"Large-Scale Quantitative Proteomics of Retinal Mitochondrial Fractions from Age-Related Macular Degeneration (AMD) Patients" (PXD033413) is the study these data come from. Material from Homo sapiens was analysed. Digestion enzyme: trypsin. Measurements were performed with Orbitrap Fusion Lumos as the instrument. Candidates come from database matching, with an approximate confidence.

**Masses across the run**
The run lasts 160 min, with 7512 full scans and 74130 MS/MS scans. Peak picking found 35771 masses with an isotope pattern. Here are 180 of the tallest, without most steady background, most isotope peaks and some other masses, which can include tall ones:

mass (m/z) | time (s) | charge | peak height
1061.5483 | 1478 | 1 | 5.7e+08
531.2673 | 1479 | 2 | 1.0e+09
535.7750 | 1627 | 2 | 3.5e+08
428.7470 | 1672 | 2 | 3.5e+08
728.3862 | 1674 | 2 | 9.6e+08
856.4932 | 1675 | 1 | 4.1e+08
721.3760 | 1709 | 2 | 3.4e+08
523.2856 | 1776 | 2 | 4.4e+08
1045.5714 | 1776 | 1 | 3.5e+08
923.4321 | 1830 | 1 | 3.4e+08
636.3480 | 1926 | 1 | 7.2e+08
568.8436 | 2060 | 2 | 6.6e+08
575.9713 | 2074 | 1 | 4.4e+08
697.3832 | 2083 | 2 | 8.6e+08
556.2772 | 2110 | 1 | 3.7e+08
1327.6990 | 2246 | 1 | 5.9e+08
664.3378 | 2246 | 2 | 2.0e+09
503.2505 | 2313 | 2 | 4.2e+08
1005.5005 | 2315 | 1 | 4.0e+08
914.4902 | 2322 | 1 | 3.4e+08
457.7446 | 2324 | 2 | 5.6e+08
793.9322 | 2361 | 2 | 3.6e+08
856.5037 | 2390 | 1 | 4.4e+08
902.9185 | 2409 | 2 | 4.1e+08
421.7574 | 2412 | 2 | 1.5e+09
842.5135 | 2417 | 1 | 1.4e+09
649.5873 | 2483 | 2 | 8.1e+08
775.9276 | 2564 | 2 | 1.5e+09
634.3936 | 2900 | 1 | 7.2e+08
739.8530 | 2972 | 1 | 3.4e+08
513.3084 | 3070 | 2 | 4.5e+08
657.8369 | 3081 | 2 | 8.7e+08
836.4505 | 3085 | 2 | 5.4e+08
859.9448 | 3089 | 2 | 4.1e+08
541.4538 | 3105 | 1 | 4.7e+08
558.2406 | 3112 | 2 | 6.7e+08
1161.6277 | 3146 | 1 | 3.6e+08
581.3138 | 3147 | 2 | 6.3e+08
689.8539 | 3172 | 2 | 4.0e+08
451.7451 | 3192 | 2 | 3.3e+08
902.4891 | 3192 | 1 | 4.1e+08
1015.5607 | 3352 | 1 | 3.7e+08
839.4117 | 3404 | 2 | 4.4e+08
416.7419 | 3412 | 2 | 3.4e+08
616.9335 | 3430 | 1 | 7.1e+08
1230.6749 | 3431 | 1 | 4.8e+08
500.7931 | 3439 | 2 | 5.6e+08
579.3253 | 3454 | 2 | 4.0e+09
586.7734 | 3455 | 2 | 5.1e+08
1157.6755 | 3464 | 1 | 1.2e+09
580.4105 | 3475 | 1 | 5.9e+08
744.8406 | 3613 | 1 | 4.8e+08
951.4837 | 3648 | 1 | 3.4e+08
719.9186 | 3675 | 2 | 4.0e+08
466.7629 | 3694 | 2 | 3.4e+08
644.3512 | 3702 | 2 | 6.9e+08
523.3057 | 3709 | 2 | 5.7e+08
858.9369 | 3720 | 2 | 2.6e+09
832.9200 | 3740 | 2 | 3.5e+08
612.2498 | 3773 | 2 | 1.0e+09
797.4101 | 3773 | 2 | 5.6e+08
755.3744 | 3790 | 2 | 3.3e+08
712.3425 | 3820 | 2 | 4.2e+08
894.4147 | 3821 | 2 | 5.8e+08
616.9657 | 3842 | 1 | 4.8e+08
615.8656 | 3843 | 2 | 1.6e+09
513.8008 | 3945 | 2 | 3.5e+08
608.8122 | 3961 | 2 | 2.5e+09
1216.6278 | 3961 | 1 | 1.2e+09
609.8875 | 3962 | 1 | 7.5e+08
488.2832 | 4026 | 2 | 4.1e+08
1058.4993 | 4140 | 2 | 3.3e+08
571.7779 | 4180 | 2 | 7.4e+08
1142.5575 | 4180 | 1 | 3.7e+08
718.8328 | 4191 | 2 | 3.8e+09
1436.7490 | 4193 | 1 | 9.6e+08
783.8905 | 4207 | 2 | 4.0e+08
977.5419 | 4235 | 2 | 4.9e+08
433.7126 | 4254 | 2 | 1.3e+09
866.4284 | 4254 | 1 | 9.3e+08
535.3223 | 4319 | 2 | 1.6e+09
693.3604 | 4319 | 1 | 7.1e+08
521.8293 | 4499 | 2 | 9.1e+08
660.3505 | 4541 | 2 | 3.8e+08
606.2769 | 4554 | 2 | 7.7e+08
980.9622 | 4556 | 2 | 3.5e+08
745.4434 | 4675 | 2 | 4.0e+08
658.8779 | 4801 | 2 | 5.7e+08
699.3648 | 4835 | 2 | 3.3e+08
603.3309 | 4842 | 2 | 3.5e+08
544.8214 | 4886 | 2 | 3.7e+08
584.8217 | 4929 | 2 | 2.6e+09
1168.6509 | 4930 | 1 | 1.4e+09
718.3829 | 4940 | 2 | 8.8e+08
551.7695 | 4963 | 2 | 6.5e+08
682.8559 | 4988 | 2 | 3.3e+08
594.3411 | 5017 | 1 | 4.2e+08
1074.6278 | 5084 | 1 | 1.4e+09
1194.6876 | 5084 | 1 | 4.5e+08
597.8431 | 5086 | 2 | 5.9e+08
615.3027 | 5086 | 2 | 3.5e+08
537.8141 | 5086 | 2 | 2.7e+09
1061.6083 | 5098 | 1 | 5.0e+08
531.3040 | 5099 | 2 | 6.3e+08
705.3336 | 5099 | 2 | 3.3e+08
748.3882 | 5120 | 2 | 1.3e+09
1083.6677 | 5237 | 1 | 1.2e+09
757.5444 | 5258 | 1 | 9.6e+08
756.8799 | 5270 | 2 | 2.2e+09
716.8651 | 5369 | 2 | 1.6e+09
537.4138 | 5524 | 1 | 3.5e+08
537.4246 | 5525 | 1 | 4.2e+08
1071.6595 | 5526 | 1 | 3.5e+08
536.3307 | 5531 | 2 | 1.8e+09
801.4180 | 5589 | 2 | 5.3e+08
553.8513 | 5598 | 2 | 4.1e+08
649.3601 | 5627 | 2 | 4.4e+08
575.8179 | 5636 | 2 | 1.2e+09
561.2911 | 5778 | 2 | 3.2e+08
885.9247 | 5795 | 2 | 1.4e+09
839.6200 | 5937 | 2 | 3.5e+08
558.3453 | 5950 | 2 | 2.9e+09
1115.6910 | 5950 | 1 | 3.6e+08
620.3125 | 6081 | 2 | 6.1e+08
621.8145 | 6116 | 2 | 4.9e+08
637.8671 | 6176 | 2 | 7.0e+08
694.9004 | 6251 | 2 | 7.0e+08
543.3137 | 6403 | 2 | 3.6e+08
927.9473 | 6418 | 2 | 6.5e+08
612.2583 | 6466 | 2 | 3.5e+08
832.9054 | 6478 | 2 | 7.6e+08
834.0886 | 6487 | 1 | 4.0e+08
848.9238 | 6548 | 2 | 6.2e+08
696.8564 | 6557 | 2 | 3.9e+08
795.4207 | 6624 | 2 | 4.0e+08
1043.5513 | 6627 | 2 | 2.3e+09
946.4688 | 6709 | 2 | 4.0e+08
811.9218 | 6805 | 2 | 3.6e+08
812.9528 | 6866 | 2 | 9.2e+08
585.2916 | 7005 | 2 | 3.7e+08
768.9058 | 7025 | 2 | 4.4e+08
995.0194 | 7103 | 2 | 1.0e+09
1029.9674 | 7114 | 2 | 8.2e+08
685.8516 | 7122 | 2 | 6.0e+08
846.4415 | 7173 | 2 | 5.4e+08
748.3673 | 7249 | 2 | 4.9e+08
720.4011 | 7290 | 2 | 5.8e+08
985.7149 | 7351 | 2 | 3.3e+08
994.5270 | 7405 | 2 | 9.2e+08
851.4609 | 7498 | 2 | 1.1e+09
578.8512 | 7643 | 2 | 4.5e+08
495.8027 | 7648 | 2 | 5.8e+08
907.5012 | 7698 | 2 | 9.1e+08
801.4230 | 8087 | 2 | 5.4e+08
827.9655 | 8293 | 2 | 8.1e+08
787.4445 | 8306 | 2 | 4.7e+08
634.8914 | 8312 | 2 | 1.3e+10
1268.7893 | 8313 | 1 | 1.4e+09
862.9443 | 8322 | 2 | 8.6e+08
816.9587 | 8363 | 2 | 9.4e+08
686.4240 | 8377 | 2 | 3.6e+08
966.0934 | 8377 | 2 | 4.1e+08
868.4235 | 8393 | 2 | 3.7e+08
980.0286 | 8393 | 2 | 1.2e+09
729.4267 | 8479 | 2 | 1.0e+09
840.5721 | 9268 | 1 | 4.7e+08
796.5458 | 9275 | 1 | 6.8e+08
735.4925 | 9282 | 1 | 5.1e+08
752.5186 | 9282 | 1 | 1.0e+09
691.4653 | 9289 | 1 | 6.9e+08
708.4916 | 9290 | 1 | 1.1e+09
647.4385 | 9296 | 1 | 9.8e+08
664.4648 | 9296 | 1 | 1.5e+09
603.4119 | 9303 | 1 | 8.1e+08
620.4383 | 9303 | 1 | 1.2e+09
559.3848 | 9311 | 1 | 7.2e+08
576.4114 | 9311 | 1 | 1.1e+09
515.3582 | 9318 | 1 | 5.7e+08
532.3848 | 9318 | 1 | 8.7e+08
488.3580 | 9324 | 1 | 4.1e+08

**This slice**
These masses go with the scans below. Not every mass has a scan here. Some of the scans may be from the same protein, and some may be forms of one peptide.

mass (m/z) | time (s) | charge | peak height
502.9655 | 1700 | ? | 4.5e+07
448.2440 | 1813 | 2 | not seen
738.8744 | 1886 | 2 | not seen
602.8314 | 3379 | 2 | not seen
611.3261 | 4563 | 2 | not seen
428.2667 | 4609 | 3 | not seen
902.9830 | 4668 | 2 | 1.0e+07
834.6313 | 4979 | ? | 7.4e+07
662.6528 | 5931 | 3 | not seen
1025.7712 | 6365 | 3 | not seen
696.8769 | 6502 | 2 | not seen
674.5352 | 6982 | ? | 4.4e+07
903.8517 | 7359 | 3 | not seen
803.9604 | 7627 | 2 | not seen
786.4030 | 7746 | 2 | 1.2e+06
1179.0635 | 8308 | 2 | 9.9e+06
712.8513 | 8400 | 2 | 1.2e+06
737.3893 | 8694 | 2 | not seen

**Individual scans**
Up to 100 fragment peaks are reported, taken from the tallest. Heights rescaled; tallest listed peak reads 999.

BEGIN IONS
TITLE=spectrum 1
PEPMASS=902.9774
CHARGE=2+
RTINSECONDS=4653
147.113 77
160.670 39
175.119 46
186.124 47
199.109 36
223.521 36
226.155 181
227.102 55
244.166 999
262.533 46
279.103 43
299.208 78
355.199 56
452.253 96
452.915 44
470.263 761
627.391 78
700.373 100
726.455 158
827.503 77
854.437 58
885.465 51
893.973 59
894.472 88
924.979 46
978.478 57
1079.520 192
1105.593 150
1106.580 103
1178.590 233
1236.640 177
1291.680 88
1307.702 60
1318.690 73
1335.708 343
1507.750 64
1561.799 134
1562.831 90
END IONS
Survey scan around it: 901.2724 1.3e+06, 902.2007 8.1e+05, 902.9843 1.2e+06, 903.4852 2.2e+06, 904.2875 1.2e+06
Peak labels: {"y1+ +K": 147.11, "y2+ +P": 244.17, "y4+ +PE": 470.26, "y6+ +MV": 700.37, "y8+ +YD": 978.48, "y9+ +T": 1079.52, "y10+ +V": 1178.59, "y11+ +L": 1291.68, "b2+ +KG": 186.12, "b3+ +I": 299.21, "b6+ +NTL": 627.39, "b7+ +V": 726.46, "b8+ +T": 827.50, "b10+ +YD": 1105.59, "b11+ +M": 1236.64, "b12+ +V": 1335.71, "b14+ +PE": 1561.80, "y2-H2O+": 226.16, "y3-H2O+": 355.20, "y4-H2O+": 452.25, "b12-NH3+": 1318.69, "a12+": 1307.70, "precursor-H2O++": 893.97, "precursor-NH3++": 894.47, "int PE-CO": 199.11, "int PE": 227.10}
What it could be:
1. KGINTLVTYDMVPEPK (confidence 0.99)
Source protein: Cytochrome c oxidase subunit 5A, mitochondrial (COX5A, P20674)

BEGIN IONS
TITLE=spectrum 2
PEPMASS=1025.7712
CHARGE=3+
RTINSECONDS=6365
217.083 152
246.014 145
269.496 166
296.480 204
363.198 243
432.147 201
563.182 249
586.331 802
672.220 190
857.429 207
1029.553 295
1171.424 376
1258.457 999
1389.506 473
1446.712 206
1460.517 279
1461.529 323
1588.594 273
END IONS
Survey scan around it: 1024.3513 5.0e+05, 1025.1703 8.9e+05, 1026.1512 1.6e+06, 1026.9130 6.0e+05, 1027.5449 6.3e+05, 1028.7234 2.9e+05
Peak labels: {"y3+ +TSR": 363.20, "y9+": 1171.42, "y10+ +S": 1258.46, "y11+ +M": 1389.51, "y12+ +A": 1460.52, "y13+ +Q": 1588.59, "b7+": 857.43, "int ES": 217.08, "y12+ iso1": 1461.53}
What it could be:
1. EVKEELESISEDVQAMSNC(cam)C(cam)QDMTSR (confidence 0.90)
Source protein: Conserved oligomeric Golgi complex subunit 6 (COG6, Q9Y2V7)

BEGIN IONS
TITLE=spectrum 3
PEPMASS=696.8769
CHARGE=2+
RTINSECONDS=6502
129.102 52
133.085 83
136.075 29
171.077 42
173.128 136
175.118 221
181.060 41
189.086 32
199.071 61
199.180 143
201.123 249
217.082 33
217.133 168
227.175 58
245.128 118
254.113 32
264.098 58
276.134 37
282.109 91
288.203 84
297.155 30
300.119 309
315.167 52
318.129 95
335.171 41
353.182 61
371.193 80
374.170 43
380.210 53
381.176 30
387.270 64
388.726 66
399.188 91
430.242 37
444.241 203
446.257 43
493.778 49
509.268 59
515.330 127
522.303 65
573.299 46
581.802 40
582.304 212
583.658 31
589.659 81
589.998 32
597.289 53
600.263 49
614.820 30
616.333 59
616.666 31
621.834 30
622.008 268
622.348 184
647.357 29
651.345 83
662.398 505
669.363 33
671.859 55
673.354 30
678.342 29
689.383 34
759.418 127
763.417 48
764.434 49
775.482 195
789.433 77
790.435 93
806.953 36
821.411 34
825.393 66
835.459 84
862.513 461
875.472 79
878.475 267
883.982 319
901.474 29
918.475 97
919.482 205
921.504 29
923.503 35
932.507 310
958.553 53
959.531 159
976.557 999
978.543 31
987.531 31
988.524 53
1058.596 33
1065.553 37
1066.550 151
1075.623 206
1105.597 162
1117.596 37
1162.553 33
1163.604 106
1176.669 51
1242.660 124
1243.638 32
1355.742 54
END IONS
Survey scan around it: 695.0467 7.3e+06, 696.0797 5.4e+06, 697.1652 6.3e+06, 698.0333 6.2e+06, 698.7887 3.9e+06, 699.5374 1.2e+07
Peak labels: {"y1+ +R": 175.12, "y2+ +I": 288.20, "y3+ +V": 387.27, "y4+ +Q": 515.33, "y5+ +F": 662.40, "y6+ +I": 775.48, "y7+ +S": 862.51, "y8+ +N": 976.56, "y9+ +V": 1075.62, "y10+ +T": 1176.67, "b2+ +ES": 217.08, "b3+ +T": 318.13, "y8-H2O+": 958.55, "y8-NH3+": 959.53, "y9-NH3+": 1058.60, "b2-H2O+": 199.07, "b3-H2O+": 300.12, "b4-H2O+": 399.19, "b6-H2O+": 600.26, "a2+": 189.09, "int TVN-H2O": 297.16, "int TVN": 315.17}
What it could be:
1. ESTVNSIFQVIR (confidence 0.99)
Source protein: 1-phosphatidylinositol 4,5-bisphosphate phosphodiesterase epsilon-1 (PLCE1, Q9P212)
Probably co-isolated: IIPPGSGIIHQVNLEYLAR/3 at m/z 697.40, with b2+ 227.18, y4+ 522.30, y5+ 651.35, y6+ 764.43, y7+ 878.48, y9+ 1105.60, y10+ 1242.66, y11+ 1355.74

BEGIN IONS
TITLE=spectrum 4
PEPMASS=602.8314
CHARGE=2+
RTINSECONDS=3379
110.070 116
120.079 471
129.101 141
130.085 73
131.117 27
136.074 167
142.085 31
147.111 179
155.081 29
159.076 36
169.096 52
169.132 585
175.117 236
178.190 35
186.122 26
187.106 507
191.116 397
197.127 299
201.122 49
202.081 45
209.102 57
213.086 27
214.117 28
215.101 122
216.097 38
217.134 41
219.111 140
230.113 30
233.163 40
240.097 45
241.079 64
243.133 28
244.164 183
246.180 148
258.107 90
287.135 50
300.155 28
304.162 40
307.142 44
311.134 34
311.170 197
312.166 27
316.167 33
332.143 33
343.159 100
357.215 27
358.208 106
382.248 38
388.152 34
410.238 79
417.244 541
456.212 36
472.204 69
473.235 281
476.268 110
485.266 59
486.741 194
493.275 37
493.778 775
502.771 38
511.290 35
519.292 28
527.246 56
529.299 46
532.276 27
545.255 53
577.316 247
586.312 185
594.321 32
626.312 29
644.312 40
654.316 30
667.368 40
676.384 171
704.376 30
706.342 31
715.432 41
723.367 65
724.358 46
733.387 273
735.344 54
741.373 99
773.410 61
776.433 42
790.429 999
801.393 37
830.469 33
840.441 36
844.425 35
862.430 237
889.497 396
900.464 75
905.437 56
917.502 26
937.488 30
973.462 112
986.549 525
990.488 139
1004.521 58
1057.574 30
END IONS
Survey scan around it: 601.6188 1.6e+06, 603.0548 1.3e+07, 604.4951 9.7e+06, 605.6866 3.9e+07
Peak labels: -
What it could be: not identified
Seems to contain ions of: DVQEFIDNPK/2 at m/z 602.79, with y1+ 147.11, b2+ 215.10, y2+ 244.16, b3+ 343.16, y3+ 358.21, b4+ 472.20, y4+ 473.24, y6+ 733.39, y7+ 862.43, y8+ 990.49

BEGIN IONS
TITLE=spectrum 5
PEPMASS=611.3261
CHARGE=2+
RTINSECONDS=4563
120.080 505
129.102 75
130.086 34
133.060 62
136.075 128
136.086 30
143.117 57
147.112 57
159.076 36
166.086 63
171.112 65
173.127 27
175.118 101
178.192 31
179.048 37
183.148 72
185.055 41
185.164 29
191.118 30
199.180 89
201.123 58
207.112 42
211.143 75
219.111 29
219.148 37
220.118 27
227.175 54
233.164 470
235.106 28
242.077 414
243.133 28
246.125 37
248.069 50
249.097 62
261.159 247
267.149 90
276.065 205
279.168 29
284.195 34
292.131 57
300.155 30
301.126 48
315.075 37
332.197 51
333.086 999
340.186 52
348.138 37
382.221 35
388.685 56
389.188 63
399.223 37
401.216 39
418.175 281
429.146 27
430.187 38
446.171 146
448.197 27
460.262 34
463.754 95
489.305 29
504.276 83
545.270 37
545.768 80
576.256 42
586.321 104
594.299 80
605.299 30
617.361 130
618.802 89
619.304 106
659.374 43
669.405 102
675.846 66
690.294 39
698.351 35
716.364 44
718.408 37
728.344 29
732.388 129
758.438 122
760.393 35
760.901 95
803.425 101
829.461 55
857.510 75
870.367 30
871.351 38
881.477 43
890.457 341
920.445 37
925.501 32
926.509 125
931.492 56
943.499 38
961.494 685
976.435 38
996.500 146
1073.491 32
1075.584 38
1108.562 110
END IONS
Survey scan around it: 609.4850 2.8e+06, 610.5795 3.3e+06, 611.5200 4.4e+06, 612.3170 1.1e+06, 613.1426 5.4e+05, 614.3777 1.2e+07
Peak labels: {"y1+ +R": 175.12, "y4+ +SLE": 504.28, "y5+ +I": 617.36, "y6+ +D": 732.39, "y7+ +A": 803.43, "y8+ +S": 890.46, "y9+ +A": 961.49, "y10+ +F": 1108.56, "b2+ +LF": 261.16, "b3+ +A": 332.20, "b4-H2O+": 401.22, "a2+": 233.16, "int ADI": 300.16, "imm(F)": 120.08}
What it could be:
1. LFASADISLER (confidence 0.99)
Source protein: Gasdermin-E (GSDME, O60443)

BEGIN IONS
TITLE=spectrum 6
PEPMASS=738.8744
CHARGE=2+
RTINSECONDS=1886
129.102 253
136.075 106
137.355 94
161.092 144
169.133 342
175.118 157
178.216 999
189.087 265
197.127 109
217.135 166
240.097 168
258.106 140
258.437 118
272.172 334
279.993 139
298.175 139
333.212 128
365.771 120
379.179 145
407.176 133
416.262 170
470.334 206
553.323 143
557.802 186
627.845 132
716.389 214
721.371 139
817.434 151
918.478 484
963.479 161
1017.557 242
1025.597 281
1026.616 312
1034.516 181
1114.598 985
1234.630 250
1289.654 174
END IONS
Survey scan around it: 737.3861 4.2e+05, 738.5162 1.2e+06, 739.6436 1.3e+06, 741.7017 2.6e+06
Peak labels: {"y1+ +R": 175.12, "y3+ +LQ": 416.26, "y4+ +H": 553.32, "y5+ +Y": 716.39, "y6+ +T": 817.43, "y7+ +T": 918.48, "y8+ +V": 1017.56, "y9+ +P": 1114.60, "y9++": 557.80, "b2+ +ST": 189.09, "b3-H2O+": 258.11, "a2+": 161.09, "int PVT": 298.18, "imm(Y)": 136.08}
What it could be:
1. STSSPVTTYHLQR (confidence 0.99)
Source protein: KICSTOR complex protein SZT2 (SZT2, Q5T011)

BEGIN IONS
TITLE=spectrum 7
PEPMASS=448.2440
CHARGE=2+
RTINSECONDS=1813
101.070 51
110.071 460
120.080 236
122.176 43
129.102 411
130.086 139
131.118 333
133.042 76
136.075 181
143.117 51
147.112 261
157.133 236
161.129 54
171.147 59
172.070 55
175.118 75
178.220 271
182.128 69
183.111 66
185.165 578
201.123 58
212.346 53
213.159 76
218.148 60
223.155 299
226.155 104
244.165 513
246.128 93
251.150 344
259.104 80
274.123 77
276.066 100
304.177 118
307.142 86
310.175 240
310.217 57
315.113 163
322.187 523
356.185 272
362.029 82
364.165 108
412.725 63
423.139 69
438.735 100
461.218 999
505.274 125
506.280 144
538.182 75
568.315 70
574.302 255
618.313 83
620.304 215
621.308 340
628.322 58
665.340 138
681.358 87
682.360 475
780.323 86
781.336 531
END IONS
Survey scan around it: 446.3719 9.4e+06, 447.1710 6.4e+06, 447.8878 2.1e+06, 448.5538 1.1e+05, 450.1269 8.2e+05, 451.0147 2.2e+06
Peak labels: {"y1+ +K": 147.11, "y2+ +C(cam)": 307.14, "y3+ +G": 364.17, "y4+ +P": 461.22, "y5+ +I": 574.30, "y6++ +H": 356.19, "y7++ +L": 412.73, "b3+ +ALH": 322.19, "y1-H2O+": 129.10, "y1-NH3+": 130.09, "b3-H2O+": 304.18, "a2+": 157.13, "int PGC(cam)": 315.11, "imm(H)": 110.07, "imm(C(cam))": 133.04}
What it could be:
1. ALHIPGC(cam)K (confidence 0.99)
Source protein: 1-phosphatidylinositol 4,5-bisphosphate phosphodiesterase epsilon-1 (PLCE1, Q9P212)

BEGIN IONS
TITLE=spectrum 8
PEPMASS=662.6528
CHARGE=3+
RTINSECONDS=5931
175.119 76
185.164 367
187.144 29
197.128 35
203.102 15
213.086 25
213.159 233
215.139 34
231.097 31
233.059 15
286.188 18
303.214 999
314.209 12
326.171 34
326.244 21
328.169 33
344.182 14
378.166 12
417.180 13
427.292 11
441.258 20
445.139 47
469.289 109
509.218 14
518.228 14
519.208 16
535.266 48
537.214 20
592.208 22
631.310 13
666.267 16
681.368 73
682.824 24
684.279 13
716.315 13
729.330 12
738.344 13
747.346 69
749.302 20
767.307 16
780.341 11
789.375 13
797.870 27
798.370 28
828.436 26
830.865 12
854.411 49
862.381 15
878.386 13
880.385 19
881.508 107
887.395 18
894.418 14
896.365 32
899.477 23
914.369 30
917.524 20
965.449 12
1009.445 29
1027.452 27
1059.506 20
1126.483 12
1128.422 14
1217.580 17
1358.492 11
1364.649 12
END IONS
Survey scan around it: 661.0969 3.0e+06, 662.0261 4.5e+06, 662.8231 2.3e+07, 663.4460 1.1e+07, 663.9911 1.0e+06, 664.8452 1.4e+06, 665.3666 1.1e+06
Peak labels: {"y15++": 830.87, "y16++ +L": 887.40, "b2+ +IV": 213.16, "b3+ +L": 326.24, "y16-H2O++": 878.39, "a2+": 185.16}
What it could be:
1. IVLRSDSSSC(cam)LDSSQFGK (confidence 0.60)

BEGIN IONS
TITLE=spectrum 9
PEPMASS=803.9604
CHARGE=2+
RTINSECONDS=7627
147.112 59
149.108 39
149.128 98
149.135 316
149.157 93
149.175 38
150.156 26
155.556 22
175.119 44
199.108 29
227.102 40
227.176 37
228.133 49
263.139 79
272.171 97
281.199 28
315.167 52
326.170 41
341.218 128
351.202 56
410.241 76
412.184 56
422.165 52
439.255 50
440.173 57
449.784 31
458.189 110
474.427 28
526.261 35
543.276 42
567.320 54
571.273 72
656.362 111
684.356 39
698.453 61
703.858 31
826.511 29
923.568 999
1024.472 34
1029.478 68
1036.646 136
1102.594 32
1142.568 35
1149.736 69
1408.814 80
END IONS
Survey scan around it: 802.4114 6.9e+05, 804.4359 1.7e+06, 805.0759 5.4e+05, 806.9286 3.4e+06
Peak labels: {"y1+ +R": 175.12, "y6+": 698.45, "y8+ +GA": 826.51, "y9+ +P": 923.57, "y10+ +L": 1036.65, "y11+ +L": 1149.74, "y14+ +GSD": 1408.81, "b2+ +PT": 199.11, "b5+ +GSD": 458.19, "b6+ +L": 571.27, "b7+ +L": 684.36, "b5-H2O+": 440.17, "a3+": 228.13, "a6+": 543.28, "a7+": 656.36, "int LL": 227.18, "int DLLP": 439.26}
What it could be:
1. PTGSDLLPGAPILSLR (confidence 0.90)
Source protein: Serine/threonine-protein kinase 11-interacting protein (STK11IP, Q8N1F8)

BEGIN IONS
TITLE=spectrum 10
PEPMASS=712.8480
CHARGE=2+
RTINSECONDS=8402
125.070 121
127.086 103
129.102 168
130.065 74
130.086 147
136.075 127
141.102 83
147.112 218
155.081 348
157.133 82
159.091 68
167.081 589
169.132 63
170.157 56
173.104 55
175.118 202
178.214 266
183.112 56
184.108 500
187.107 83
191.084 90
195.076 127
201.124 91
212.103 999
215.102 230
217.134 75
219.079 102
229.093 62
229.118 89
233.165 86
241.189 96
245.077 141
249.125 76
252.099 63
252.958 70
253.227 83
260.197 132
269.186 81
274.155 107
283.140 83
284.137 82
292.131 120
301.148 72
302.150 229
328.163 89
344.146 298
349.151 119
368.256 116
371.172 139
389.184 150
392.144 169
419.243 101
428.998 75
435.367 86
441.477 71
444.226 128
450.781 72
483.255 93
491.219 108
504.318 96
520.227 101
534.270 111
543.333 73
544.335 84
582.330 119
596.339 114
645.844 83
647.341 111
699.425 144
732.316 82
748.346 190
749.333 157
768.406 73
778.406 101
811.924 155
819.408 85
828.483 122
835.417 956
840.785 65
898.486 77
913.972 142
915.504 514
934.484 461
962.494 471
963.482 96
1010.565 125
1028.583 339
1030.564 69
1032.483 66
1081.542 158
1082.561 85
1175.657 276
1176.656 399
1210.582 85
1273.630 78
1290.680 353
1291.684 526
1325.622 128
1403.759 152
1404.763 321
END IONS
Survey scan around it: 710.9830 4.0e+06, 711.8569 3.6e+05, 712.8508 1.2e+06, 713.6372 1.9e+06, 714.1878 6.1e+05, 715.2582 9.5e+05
Peak labels: {"y1+ +R": 175.12, "y3+ +ML": 419.24, "y4+ +D": 534.27, "y7+ +GML": 835.42, "y8+ +V": 934.48, "y9+ +F": 1081.54, "y10+ +E": 1210.58, "y11+ +D": 1325.62, "b2+ +VD": 215.10, "b3+ +E": 344.15, "b4+ +F": 491.22, "a2+": 187.11}
What it could be:
1. VDEFVGMLDMLR (confidence 0.99)
Source protein: Biogenesis of lysosome-related organelles complex 1 subunit 4 (BLOC1S4, Q9NUP1)

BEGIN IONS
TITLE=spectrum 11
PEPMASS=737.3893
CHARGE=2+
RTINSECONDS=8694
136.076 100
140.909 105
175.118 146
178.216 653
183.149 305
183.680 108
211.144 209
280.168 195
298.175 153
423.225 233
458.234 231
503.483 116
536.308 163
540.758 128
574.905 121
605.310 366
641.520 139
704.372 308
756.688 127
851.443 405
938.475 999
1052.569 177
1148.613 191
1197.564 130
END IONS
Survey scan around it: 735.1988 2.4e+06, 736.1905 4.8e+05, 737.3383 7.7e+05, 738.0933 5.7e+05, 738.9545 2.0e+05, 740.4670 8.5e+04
Peak labels: {"y1+ +R": 175.12, "y4+ +GPE": 458.23, "y5+ +F": 605.31, "y6+ +V": 704.37, "y7+ +F": 851.44, "y8+ +S": 938.48, "y10+ +PL": 1148.61, "b4+": 423.23, "b5+ +L": 536.31, "a3+": 298.18, "int LP-CO": 183.15, "int LP": 211.14}
What it could be:
1. (pyro)-QTLPLSFVFGPER (confidence 0.99)
Source protein: KICSTOR complex protein SZT2 (SZT2, Q5T011)

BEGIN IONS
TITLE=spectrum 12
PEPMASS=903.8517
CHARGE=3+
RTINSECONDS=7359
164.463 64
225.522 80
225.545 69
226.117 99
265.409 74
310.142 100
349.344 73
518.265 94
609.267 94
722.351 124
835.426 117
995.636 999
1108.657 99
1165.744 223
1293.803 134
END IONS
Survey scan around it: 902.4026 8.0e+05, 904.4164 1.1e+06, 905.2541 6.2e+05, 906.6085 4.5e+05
Peak labels: {"y9+": 995.64, "y11+ +GI": 1165.74, "y12+ +Q": 1293.80, "y20++": 1108.66, "b5+": 609.27, "b6+ +L": 722.35, "b7+ +L": 835.43, "int PQ": 226.12}
What it could be:
1. NELHN(deam)LLDKPQLQGIPVLVLGNKR (confidence 0.65)
2. N(deam)ELHNLLDKPQLQGIPVLVLGNKR (confidence 0.20)
Same sequence; the site is what is uncertain.
Source protein: ADP-ribosylation factor-like protein 8A (ARL8A, Q96BM9) (or a close relative)

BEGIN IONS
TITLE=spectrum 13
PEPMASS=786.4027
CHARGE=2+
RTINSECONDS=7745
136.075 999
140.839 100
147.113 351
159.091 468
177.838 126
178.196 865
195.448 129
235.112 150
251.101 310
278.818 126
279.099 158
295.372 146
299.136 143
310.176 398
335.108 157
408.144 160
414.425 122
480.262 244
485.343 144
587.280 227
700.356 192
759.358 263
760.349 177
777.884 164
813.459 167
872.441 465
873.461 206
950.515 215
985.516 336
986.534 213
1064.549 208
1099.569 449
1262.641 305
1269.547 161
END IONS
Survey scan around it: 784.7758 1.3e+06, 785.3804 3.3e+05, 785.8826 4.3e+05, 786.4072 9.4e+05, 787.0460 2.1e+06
Peak labels: {"y1+ +K": 147.11, "y2+ +Y": 310.18, "y4+ +NY": 587.28, "y5+ +L": 700.36, "y6+ +L": 813.46, "y7+ +H": 950.52, "y8+ +N": 1064.55, "b6+": 759.36, "b7+ +L": 872.44, "b8+ +L": 985.52, "b9+ +N": 1099.57, "b10+ +Y": 1262.64, "precursor-NH3++": 777.88, "imm(Y)": 136.08, "imm(W)": 159.09}
What it could be:
1. (pyro)-QPLWNHLLNYYK (confidence 0.99)
Source protein: Regulator of nonsense transcripts 1 (UPF1, Q92900)

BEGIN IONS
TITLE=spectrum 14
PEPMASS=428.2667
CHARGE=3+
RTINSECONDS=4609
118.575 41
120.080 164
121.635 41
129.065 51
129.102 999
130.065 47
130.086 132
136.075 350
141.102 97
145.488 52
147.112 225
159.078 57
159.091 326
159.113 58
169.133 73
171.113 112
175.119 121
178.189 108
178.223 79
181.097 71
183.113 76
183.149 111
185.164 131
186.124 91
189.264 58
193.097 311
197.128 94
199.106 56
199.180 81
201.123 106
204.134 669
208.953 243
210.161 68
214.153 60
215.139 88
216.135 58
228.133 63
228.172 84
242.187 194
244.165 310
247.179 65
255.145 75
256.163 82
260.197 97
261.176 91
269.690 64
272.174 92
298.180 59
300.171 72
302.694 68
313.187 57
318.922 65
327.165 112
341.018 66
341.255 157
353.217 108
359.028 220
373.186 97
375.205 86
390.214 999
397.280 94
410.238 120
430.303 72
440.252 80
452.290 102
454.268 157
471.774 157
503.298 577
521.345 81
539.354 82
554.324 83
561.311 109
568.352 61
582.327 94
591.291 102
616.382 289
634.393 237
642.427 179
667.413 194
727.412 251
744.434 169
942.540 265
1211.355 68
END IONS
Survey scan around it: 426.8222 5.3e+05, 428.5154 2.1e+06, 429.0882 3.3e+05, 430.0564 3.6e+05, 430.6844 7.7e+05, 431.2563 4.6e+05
Peak labels: {"y1+ +K": 147.11, "y2+ +G": 204.13, "y3+ +W": 390.21, "y4+ +I": 503.30, "y5+ +I": 616.38, "y6+ +Q": 744.43, "y8+ +PT": 942.54, "y8++": 471.77, "b2+ +IK": 242.19, "b3+ +V": 341.26, "b5+ +PT": 539.35, "b6+ +Q": 667.41, "y1-H2O+": 129.10, "y1-NH3+": 130.09, "y2-H2O+": 186.12, "y3-NH3+": 373.19, "y6-NH3+": 727.41, "b5-H2O+": 521.35, "b5-H2O++": 261.18, "int PTQ": 327.17, "int PTQI": 440.25, "imm(W)": 159.09}
What it could be:
1. IKVPTQIIWGK (confidence 0.99)
Source protein: Monoacylglycerol lipase ABHD6 (ABHD6, Q9BV23)

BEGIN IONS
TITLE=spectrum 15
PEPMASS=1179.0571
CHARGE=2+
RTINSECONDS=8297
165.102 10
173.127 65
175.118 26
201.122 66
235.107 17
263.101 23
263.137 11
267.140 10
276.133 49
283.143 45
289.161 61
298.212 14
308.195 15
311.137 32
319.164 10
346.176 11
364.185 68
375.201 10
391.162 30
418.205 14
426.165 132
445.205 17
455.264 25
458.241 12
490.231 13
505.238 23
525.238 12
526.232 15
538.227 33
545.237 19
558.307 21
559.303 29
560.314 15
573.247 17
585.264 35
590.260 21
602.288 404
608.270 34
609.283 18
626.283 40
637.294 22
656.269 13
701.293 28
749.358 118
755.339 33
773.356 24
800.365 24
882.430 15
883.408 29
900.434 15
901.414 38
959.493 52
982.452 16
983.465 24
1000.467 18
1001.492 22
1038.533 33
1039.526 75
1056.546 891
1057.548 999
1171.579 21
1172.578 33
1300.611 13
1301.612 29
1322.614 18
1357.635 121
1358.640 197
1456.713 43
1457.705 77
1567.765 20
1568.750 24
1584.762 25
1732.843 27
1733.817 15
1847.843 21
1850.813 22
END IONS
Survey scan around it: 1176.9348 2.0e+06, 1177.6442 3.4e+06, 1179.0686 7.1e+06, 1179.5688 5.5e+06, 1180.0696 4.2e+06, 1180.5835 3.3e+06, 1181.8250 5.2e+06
Peak labels: {"y1+ +R": 175.12, "y2+ +N": 289.16, "y3+ +E": 418.21, "y4+ +S": 505.24, "y5+ +P": 602.29, "y6+ +F": 749.36, "y8+ +PL": 959.49, "y9+ +P": 1056.55, "y10+ +D": 1171.58, "y11+ +E": 1300.61, "y12+ +G": 1357.64, "y13+ +V": 1456.71, "y14+ +Q": 1584.76, "b2+ +TV": 201.12, "b3+ +Y": 364.19, "b5+ +FD": 626.28, "b6+ +F": 773.36, "b7+ +Q": 901.41, "b8+ +V": 1000.47, "y5-NH3+": 585.26, "y9-H2O+": 1038.53, "y9-NH3+": 1039.53, "b3-H2O+": 346.18, "b5-H2O+": 608.27, "b6-H2O+": 755.34, "b7-H2O+": 883.41, "b8-H2O+": 982.45, "b8-NH3+": 983.47, "a2+": 173.13, "int FD-CO": 235.11, "int FD": 263.10, "int VY": 263.14, "int FQ": 276.13, "int YF-CO": 283.14, "int PPL": 308.20, "int YF": 311.14, "int FQV": 375.20, "int DFQ": 391.16, "int YFD": 426.17, "int PPLF": 455.26, "int DFQV": 490.23, "int FDFQ": 538.23, "y9+ iso1": 1057.55, "y12+ iso1": 1358.64}
What it could be:
1. TVYFDFQVGEDPPLFPSENR (confidence 0.99)
Source protein: Transmembrane emp24 domain-containing protein 7 (TMED7, Q9Y3B3) (or a close relative)

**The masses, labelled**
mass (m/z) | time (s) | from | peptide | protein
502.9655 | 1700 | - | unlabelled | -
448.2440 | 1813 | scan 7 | ALHIPGC(cam)K | PLCE1
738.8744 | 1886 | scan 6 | STSSPVTTYHLQR | SZT2
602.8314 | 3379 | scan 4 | unlabelled | -
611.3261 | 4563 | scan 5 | LFASADISLER | GSDME
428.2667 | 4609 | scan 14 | IKVPTQIIWGK | ABHD6
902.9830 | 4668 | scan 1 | KGINTLVTYDMVPEPK | COX5A
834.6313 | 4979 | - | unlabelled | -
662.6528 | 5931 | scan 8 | IVLRSDSSSC(cam)LDSSQFGK (uncertain) | -
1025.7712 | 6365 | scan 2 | EVKEELESISEDVQAMSNC(cam)C(cam)QDMTSR | COG6
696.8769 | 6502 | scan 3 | ESTVNSIFQVIR | PLCE1
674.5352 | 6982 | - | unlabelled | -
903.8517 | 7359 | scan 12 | NELHN(deam)LLDKPQLQGIPVLVLGNKR (site uncertain) | ARL8A (or a close relative)
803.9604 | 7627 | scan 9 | PTGSDLLPGAPILSLR | STK11IP
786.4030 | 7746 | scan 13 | (pyro)-QPLWNHLLNYYK | UPF1
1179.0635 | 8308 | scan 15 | TVYFDFQVGEDPPLFPSENR | TMED7 (or a close relative)
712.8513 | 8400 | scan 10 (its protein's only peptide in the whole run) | VDEFVGMLDMLR | BLOC1S4 (rests on one peptide)
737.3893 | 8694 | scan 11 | (pyro)-QTLPLSFVFGPER | SZT2

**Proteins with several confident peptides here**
- Scans 3 and 7: 2 peptides of 1-phosphatidylinositol 4,5-bisphosphate phosphodiesterase epsilon-1 (PLCE1, Q9P212). These scans cover residues 694-701 and 764-775 of its 2302 residues.
- Scans 6 and 11: 2 peptides of KICSTOR complex protein SZT2 (SZT2, Q5T011). These scans cover residues 1739-1751 and 2973-2985 of its 3432 residues.